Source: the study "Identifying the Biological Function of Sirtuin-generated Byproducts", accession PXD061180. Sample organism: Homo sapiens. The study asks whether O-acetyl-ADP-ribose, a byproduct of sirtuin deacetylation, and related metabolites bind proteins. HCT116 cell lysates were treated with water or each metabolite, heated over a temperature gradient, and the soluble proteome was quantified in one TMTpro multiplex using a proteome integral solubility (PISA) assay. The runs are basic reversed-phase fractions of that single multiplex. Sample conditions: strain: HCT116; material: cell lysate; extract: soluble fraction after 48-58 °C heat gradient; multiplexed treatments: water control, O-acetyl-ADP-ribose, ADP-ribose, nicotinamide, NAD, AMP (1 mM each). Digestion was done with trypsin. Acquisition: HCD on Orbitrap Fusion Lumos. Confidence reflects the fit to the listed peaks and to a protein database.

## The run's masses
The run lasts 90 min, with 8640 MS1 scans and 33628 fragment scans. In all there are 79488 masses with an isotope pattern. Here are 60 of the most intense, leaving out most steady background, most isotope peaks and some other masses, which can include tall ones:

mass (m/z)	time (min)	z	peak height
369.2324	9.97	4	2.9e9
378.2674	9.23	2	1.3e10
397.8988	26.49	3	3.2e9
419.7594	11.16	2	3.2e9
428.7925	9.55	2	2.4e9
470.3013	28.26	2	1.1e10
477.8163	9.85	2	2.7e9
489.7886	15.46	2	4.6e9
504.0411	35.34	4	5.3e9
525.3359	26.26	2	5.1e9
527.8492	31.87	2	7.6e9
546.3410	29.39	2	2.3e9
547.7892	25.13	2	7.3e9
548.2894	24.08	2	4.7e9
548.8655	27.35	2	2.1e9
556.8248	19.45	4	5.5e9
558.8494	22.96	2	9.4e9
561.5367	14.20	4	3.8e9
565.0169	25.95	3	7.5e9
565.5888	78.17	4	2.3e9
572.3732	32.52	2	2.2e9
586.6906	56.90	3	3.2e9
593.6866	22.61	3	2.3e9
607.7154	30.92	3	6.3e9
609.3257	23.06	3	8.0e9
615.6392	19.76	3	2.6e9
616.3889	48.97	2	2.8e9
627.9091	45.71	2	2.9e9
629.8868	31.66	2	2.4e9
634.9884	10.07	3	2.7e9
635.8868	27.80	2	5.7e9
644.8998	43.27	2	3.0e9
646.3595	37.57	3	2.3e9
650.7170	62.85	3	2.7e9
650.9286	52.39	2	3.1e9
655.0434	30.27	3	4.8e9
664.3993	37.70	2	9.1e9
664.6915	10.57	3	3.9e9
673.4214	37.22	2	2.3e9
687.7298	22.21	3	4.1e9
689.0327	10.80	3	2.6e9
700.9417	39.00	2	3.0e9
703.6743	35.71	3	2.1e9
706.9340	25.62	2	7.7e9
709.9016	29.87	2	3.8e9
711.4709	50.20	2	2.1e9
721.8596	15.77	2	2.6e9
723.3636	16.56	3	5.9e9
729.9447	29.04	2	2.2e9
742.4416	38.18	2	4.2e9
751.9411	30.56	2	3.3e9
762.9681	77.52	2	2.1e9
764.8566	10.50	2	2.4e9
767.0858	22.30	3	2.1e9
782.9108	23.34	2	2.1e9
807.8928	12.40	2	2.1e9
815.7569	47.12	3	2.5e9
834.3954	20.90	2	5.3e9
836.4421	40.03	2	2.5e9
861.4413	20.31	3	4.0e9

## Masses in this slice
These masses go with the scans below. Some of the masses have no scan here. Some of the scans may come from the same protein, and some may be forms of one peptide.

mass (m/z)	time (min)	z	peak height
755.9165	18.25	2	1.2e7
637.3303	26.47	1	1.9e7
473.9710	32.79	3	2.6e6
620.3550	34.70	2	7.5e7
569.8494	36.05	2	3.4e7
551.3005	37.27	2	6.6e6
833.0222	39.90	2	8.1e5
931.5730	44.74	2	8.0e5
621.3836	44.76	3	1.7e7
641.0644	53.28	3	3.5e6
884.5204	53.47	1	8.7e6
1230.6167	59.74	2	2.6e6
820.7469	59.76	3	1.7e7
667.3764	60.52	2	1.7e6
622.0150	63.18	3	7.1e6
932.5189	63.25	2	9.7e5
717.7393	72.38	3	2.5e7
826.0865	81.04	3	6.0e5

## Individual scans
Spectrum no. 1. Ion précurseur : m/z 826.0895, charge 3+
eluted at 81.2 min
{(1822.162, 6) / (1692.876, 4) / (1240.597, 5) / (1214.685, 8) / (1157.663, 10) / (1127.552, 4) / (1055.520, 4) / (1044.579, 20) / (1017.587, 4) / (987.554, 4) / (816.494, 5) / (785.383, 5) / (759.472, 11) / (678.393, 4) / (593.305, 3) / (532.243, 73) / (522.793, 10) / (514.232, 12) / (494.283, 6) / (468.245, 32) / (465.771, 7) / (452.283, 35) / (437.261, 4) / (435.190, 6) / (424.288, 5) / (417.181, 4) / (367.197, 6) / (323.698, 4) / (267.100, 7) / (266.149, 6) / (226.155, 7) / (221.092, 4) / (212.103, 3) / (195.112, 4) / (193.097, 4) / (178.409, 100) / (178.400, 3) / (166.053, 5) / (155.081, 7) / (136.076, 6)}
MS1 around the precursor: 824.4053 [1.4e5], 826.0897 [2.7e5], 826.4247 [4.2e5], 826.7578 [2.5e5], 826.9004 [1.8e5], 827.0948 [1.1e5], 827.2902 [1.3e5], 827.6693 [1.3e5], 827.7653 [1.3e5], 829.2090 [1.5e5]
Match: [+304.2071]-FPPLGGGGGIGYEANPGVPPATM[+15.9949] (confidence 99%)
Fragment ions:
m/z 532.243: y(5)
m/z 452.283: b(1)
m/z 468.245: y(5)-CH4SO
m/z 1044.579: b(9)
m/z 514.232: y(5)-H2O
m/z 759.472: b(4)
m/z 1157.663: b(10)
m/z 1214.685: b(11)
m/z 155.081: int. PG
m/z 267.100: y(2)
m/z 435.190: y(4)
m/z 266.149: int. PPA
m/z 136.076: imm Y
m/z 367.197: int. PPAT
m/z 166.053: y(1)
m/z 785.383: y(8)
m/z 816.494: b(5)
m/z 424.288: a(1)
m/z 193.097: int. GY-CO
m/z 195.112: int. PP
m/z 417.181: y(4)-H2O
m/z 987.554: b(8)
m/z 221.092: int. GY
m/z 212.103: int. NP

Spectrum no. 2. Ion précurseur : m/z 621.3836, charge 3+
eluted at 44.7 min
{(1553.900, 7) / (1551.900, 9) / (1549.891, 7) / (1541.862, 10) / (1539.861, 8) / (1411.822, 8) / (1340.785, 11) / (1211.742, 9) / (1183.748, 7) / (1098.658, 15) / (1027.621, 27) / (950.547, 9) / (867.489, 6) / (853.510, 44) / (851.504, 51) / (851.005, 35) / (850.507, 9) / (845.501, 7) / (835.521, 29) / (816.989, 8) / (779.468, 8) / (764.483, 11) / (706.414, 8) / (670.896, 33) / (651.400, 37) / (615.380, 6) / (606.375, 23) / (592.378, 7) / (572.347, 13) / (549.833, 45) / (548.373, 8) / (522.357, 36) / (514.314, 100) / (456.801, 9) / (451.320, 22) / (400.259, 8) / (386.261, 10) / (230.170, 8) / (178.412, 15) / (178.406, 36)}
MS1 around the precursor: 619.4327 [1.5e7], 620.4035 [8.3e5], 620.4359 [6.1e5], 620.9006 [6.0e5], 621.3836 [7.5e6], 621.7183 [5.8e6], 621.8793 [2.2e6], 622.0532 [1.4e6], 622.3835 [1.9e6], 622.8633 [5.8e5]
Match: [+304.2071]-RQPILDAIEAK[+304.2071] (confidence 99%)
Fragment ions:
m/z 514.314: b(6)++
m/z 549.833: b(7)++
m/z 651.400: y(3)
m/z 522.357: y(2)
m/z 670.896: b(9)++
m/z 835.521: y(5)
m/z 1027.621: b(6)
m/z 606.375: b(8)++
m/z 451.320: y(1)
m/z 1098.658: b(7)
m/z 572.347: b(2)-NH3
m/z 764.483: y(4)
m/z 1340.785: b(9)
m/z 1211.742: b(8)
m/z 456.801: b(5)++
m/z 950.547: y(6)
m/z 400.259: b(4)++
m/z 706.414: b(10)++
m/z 1411.822: b(10)
m/z 1183.748: a(8)
m/z 615.380: precursor-H2O+++

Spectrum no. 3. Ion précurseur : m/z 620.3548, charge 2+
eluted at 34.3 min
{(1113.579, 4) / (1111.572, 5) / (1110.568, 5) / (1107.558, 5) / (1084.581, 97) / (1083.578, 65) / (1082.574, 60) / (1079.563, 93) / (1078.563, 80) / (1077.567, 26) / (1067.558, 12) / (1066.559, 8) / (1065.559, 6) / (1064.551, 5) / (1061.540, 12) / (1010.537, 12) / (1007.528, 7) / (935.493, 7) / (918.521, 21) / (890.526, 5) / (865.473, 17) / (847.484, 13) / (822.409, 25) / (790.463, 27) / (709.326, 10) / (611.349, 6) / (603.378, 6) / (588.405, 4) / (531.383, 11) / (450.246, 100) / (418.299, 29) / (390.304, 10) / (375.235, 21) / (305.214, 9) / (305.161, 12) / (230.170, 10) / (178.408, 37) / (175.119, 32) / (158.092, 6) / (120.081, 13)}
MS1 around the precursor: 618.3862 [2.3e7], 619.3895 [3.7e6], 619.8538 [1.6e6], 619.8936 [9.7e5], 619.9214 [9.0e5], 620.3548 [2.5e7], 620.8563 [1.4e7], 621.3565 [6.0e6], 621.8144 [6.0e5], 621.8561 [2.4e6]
Match: [+304.2071]-ILGSDGAFR (confidence 99%)
Fragment ions:
m/z 450.246: y(4)
m/z 175.119: y(1)
m/z 418.299: b(1)
m/z 790.463: b(5)
m/z 822.409: y(8)
m/z 918.521: b(7)
m/z 120.081: imm F
m/z 847.484: b(6)
m/z 305.161: y(2)-NH3
m/z 531.383: b(2)
m/z 390.304: a(1)
m/z 709.326: y(7)
m/z 305.214: intact tag
m/z 611.349: precursor-H2O++
m/z 158.092: y(1)-NH3
m/z 890.526: a(7)
m/z 588.405: b(3)

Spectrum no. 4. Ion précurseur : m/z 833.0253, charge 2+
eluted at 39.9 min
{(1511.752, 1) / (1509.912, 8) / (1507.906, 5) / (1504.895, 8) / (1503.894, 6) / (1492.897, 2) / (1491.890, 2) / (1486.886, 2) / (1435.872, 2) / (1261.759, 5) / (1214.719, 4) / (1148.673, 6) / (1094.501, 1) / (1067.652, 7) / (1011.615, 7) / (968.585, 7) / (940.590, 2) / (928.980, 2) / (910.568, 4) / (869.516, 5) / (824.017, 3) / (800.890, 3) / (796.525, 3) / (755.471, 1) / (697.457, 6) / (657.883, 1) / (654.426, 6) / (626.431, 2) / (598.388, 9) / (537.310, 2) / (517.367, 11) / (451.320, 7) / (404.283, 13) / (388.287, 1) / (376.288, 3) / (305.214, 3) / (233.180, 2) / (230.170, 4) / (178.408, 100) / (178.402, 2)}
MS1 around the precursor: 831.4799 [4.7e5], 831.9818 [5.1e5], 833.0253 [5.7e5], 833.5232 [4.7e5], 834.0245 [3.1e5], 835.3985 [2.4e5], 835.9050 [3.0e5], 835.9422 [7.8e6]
Match: [+304.2071]-VLHTNVVFK[+304.2071] (confidence 99%)
Fragment ions:
m/z 404.283: b(1)
m/z 517.367: b(2)
m/z 598.388: y(2)
m/z 1067.652: b(7)
m/z 1011.615: y(6)
m/z 968.585: b(6)
m/z 451.320: y(1)
m/z 1148.673: y(7)
m/z 654.426: b(3)
m/z 697.457: y(3)
m/z 869.516: b(5)
m/z 1261.759: y(8)
m/z 910.568: y(5)
m/z 1214.719: b(8)
m/z 305.214: intact tag
m/z 796.525: y(4)
m/z 824.017: precursor-H2O++
m/z 376.288: a(1)
m/z 626.431: a(3)
m/z 940.590: a(6)
m/z 755.471: b(4)

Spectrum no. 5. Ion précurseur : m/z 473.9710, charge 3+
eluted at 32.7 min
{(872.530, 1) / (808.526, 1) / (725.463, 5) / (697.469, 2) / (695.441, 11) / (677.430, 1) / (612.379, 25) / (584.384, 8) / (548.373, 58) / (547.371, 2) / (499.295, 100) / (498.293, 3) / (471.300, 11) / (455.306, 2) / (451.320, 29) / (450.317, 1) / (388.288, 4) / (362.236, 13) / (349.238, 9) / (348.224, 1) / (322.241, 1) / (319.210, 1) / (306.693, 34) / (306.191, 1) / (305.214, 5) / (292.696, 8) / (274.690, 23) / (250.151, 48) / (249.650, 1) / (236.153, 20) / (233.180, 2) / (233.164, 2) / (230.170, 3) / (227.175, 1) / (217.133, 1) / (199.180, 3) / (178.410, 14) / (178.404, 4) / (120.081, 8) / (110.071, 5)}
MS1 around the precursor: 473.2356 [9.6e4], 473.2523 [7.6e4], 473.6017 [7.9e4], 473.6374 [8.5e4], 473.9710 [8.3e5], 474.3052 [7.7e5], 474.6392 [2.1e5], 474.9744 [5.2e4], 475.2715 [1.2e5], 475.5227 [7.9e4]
Match: [+304.2071]-GHLIFPK[+304.2071] (confidence 99%)
Fragment ions:
m/z 499.295: b(2)
m/z 548.373: y(2)
m/z 250.151: b(2)++
m/z 306.693: b(3)++
m/z 451.320: y(1)
m/z 612.379: b(3)
m/z 274.690: y(2)++
m/z 362.236: b(1)
m/z 695.441: y(3)
m/z 471.300: a(2)
m/z 120.081: imm F
m/z 584.384: a(3)
m/z 110.071: imm H
m/z 305.214: intact tag
m/z 725.463: b(4)
m/z 199.180: int. LI-CO
m/z 697.469: a(4)
m/z 677.430: y(3)-H2O
m/z 808.526: y(4)
m/z 227.175: int. LI
m/z 872.530: b(5)
m/z 348.224: y(3)++

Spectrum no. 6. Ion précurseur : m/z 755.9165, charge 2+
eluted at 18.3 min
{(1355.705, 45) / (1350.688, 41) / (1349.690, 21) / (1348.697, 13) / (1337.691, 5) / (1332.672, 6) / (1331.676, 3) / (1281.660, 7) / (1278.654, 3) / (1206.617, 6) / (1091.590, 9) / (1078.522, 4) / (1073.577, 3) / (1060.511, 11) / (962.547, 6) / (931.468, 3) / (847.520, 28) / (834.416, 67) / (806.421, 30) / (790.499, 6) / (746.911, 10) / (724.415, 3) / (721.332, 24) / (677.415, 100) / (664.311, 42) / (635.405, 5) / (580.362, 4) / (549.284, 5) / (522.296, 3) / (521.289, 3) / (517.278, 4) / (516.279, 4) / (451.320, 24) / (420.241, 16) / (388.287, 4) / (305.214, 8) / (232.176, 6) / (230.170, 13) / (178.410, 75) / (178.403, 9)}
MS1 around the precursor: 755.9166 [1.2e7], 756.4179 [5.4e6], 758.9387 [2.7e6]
Match: [+304.2071]-DEDGLPEK[+304.2071] (confidence 99%)
Fragment ions:
m/z 677.415: y(3)
m/z 834.416: b(5)
m/z 664.311: b(3)
m/z 806.421: a(5)
m/z 847.520: y(5)
m/z 451.320: y(1)
m/z 721.332: b(4)
m/z 420.241: b(1)
m/z 1060.511: b(7)
m/z 746.911: precursor-H2O++
m/z 1091.590: y(7)
m/z 305.214: intact tag
m/z 962.547: y(6)
m/z 790.499: y(4)
m/z 549.284: b(2)
m/z 580.362: y(2)
m/z 1073.577: y(7)-H2O
m/z 931.468: b(6)
m/z 521.289: a(2)

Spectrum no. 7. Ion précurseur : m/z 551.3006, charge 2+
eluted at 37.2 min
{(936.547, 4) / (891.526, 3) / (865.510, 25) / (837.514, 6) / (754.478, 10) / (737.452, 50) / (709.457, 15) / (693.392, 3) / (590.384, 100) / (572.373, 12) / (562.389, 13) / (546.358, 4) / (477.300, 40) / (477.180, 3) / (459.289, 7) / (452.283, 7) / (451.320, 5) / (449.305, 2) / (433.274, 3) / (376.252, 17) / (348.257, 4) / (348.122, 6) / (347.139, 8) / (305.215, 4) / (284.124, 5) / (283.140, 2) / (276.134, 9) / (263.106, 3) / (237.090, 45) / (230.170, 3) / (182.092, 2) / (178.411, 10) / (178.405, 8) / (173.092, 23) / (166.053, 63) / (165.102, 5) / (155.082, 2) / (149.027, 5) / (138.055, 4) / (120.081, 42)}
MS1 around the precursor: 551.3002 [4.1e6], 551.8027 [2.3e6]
Match: [+304.2071]-ATLFQAM[+15.9949] (confidence 99%)
Fragment ions:
m/z 590.384: b(3)
m/z 166.053: y(1)
m/z 737.452: b(4)
m/z 237.090: y(2)
m/z 120.081: imm F
m/z 477.300: b(2)
m/z 865.510: b(5)
m/z 173.092: y(2)-CH4SO
m/z 376.252: b(1)
m/z 709.457: a(4)
m/z 562.389: a(3)
m/z 572.373: b(3)-H2O
m/z 276.134: int. FQ
m/z 347.139: y(3)-H2O
m/z 459.289: b(2)-H2O
m/z 837.514: a(5)
m/z 348.122: y(3)-NH3
m/z 305.215: intact tag
m/z 936.547: b(6)
m/z 348.257: a(1)
m/z 449.305: a(2)

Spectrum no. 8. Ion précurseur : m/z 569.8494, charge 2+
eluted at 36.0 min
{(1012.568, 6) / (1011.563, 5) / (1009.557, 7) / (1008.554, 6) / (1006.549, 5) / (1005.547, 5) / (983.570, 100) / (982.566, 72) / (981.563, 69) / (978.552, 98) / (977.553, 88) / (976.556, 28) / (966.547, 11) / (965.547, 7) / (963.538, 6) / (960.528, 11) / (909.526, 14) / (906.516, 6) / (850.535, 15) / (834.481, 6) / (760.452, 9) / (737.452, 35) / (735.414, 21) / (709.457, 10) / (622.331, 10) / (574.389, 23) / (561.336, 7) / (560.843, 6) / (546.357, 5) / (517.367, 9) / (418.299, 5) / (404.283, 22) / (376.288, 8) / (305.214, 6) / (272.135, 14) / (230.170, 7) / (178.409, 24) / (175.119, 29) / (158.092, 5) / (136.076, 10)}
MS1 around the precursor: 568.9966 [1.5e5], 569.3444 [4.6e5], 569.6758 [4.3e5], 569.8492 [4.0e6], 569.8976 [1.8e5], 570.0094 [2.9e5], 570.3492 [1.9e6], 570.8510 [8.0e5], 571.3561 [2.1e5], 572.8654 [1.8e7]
Match: [+304.2071]-VLGYLNR (confidence 99%)
Fragment ions:
m/z 737.452: b(4)
m/z 175.119: y(1)
m/z 574.389: b(3)
m/z 404.283: b(1)
m/z 735.414: y(6)
m/z 850.535: b(5)
m/z 272.135: y(2)-NH3
m/z 709.457: a(4)
m/z 136.076: imm Y
m/z 622.331: y(5)
m/z 517.367: b(2)
m/z 376.288: a(1)
m/z 561.336: precursor-NH3++
m/z 305.214: intact tag
m/z 560.843: precursor-H2O++
m/z 158.092: y(1)-NH3

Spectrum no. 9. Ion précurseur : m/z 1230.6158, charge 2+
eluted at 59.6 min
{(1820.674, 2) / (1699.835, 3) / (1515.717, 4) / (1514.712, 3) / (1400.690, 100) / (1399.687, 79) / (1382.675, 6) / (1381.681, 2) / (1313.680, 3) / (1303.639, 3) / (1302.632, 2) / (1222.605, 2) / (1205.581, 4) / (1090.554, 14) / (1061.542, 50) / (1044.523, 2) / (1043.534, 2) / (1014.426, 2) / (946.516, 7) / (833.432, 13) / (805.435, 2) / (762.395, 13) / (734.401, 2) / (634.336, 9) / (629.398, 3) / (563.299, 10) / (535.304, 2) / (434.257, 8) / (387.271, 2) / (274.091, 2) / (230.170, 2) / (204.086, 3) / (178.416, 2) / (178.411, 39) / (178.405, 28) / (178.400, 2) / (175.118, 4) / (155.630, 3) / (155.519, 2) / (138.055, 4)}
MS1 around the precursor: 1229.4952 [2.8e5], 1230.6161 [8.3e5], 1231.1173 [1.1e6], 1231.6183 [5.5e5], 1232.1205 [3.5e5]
Match: [+304.2071]-EEAQALDPPDAC[+57.0215]TELEVIR (confidence 99%)
Fragment ions:
m/z 1400.690: y(12) 13C
m/z 1399.687: y(12)
m/z 1061.542: b(7)
m/z 1090.554: y(9)
m/z 762.395: b(4)
m/z 833.432: b(5)
m/z 563.299: b(2)
m/z 634.336: b(3)
m/z 434.257: b(1)
m/z 946.516: b(6)
m/z 1205.581: y(10)
m/z 1515.717: y(13) 13C
m/z 175.118: y(1)
m/z 629.398: y(5)
m/z 1514.712: y(13)
m/z 1303.639: y(11) 13C
m/z 734.401: a(4)
m/z 1302.632: y(11)
m/z 1044.523: b(7)-NH3
m/z 387.271: y(3)
m/z 1043.534: b(7)-H2O
m/z 535.304: a(2)
m/z 1381.681: y(12)-H2O
m/z 805.435: a(5)

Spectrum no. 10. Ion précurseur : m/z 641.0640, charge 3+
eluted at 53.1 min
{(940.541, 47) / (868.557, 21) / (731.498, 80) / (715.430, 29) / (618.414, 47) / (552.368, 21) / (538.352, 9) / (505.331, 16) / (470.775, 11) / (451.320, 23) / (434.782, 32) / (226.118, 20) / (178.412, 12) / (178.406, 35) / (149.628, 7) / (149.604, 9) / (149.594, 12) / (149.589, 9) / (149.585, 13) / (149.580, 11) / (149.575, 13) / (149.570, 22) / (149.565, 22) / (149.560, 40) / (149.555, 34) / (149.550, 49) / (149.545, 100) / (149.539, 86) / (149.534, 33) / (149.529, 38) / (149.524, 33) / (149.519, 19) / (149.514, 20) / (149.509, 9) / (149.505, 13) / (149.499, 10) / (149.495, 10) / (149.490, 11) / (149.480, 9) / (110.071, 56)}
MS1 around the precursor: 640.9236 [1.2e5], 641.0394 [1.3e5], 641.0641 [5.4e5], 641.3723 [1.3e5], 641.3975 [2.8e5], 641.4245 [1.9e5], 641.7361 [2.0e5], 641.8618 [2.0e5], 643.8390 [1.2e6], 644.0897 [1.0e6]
Match: [+304.2071]-TVIIHIPQYTK[+304.2071] (confidence 99%)
Fragment ions:
m/z 731.498: b(4)
m/z 110.071: imm H
m/z 618.414: b(3)
m/z 940.541: y(5)
m/z 434.782: b(5)++
m/z 715.430: y(3)
m/z 451.320: y(1)
m/z 868.557: b(5)
m/z 552.368: y(2)
m/z 505.331: b(2)
m/z 470.775: y(5)++

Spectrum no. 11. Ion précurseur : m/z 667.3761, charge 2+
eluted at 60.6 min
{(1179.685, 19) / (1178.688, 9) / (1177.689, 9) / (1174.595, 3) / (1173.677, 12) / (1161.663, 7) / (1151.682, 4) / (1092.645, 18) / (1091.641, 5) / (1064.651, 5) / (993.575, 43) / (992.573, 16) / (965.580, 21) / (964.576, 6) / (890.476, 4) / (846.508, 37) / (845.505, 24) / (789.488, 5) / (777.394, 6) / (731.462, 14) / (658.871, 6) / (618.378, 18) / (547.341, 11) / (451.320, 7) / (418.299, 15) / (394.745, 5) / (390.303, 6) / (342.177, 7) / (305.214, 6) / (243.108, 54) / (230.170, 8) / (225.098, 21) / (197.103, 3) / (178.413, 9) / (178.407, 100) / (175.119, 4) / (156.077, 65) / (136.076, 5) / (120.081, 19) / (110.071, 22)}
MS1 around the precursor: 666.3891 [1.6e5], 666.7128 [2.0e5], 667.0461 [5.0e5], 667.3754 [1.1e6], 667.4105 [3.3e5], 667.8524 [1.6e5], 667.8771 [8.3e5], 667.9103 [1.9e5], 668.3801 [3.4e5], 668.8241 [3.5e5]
Match: [+304.2071]-IEALGGFVSH (confidence 99%)
Fragment ions:
m/z 156.077: y(1)
m/z 243.108: y(2)
m/z 845.505: b(6)
m/z 110.071: imm H
m/z 225.098: y(2)-H2O
m/z 120.081: imm F
m/z 618.378: b(3)
m/z 992.573: b(7)
m/z 418.299: b(1)
m/z 731.462: b(4)
m/z 547.341: b(2)
m/z 342.177: y(3)
m/z 964.576: a(7)
m/z 305.214: intact tag
m/z 390.303: a(1)
m/z 1091.641: b(8)

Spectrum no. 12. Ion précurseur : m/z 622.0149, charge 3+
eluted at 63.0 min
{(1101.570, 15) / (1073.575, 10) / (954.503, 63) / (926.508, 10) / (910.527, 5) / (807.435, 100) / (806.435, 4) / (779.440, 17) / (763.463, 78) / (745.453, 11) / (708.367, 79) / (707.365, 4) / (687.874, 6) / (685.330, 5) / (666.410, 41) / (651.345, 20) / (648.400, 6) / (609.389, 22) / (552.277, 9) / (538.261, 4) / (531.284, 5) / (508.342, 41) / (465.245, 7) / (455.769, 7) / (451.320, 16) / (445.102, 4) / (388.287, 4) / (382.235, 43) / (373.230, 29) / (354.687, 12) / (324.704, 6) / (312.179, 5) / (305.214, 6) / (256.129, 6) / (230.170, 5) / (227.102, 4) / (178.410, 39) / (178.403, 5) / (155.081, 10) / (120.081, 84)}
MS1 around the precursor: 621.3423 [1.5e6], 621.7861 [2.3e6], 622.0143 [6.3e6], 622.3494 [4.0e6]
Match: [+304.2071]-C[+57.0215]SVGVFFPGTGK[+304.2071] (confidence 99%)
Fragment ions:
m/z 807.435: b(5)
m/z 120.081: imm F
m/z 708.367: b(4)
m/z 763.463: y(5)
m/z 954.503: b(6)
m/z 382.235: y(5)++
m/z 508.342: y(2)
m/z 666.410: y(4)
m/z 373.230: y(5)-H2O++
m/z 609.389: y(3)
m/z 651.345: b(3)
m/z 779.440: a(5)
m/z 451.320: y(1)
m/z 1101.570: b(7)
m/z 745.453: y(5)-H2O
m/z 926.508: a(6)
m/z 1073.575: a(7)
m/z 155.081: int. PG
m/z 552.277: b(2)
m/z 465.245: b(1)
m/z 455.769: y(6)++
m/z 324.704: y(4)-H2O++
m/z 256.129: int. PGT
m/z 305.214: intact tag
m/z 648.400: y(4)-H2O
m/z 910.527: y(6)

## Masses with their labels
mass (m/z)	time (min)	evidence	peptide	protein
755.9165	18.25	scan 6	[+304.2071]-DEDGLPEK[+304.2071]	SFPQ (or a close relative)
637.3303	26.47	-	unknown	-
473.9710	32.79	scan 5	[+304.2071]-GHLIFPK[+304.2071]	ITGA2
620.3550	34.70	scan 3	[+304.2071]-ILGSDGAFR	ITGA2
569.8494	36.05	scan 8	[+304.2071]-VLGYLNR	ITGA2
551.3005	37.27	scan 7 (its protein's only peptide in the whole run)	[+304.2071]-ATLFQAM[+15.9949]	OTULIN (rests on one peptide)
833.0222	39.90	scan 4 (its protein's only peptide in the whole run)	[+304.2071]-VLHTNVVFK[+304.2071]	NOTCH1 (rests on one peptide)
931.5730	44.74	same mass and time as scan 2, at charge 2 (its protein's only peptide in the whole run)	[+304.2071]-RQPILDAIEAK[+304.2071]	STK4 (rests on one peptide)
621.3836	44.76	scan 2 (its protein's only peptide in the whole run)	[+304.2071]-RQPILDAIEAK[+304.2071]	STK4 (rests on one peptide)
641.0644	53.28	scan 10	[+304.2071]-TVIIHIPQYTK[+304.2071]	ITGA2
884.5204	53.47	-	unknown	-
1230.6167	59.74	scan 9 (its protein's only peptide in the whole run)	[+304.2071]-EEAQALDPPDAC[+57.0215]TELEVIR	PLEKHM2 (rests on one peptide)
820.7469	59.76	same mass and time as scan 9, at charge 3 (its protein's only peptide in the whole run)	[+304.2071]-EEAQALDPPDAC[+57.0215]TELEVIR	PLEKHM2 (rests on one peptide)
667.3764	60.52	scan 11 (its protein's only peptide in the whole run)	[+304.2071]-IEALGGFVSH	PPM1F (rests on one peptide)
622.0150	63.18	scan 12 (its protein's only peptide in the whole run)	[+304.2071]-C[+57.0215]SVGVFFPGTGK[+304.2071]	HSPA13 (rests on one peptide)
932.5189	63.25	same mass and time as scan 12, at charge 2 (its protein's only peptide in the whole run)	[+304.2071]-C[+57.0215]SVGVFFPGTGK[+304.2071]	HSPA13 (rests on one peptide)
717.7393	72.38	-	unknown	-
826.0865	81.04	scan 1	[+304.2071]-FPPLGGGGGIGYEANPGVPPATM[+15.9949]	SFPQ

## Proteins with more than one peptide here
- Scans 1 and 6: 2 peptides of Splicing factor, proline- and glutamine-rich (SFPQ, P23246). These scans cover residues 455-462 and 631-653 of its 707 residues. 1 of the peptides could also come from a close relative.
- Scans 3, 5, 8 and 10: 4 peptides of Integrin alpha-2 (ITGA2, P17301). These scans cover residues 311-317, 415-421, 604-612 and 988-998 of its 1181 residues.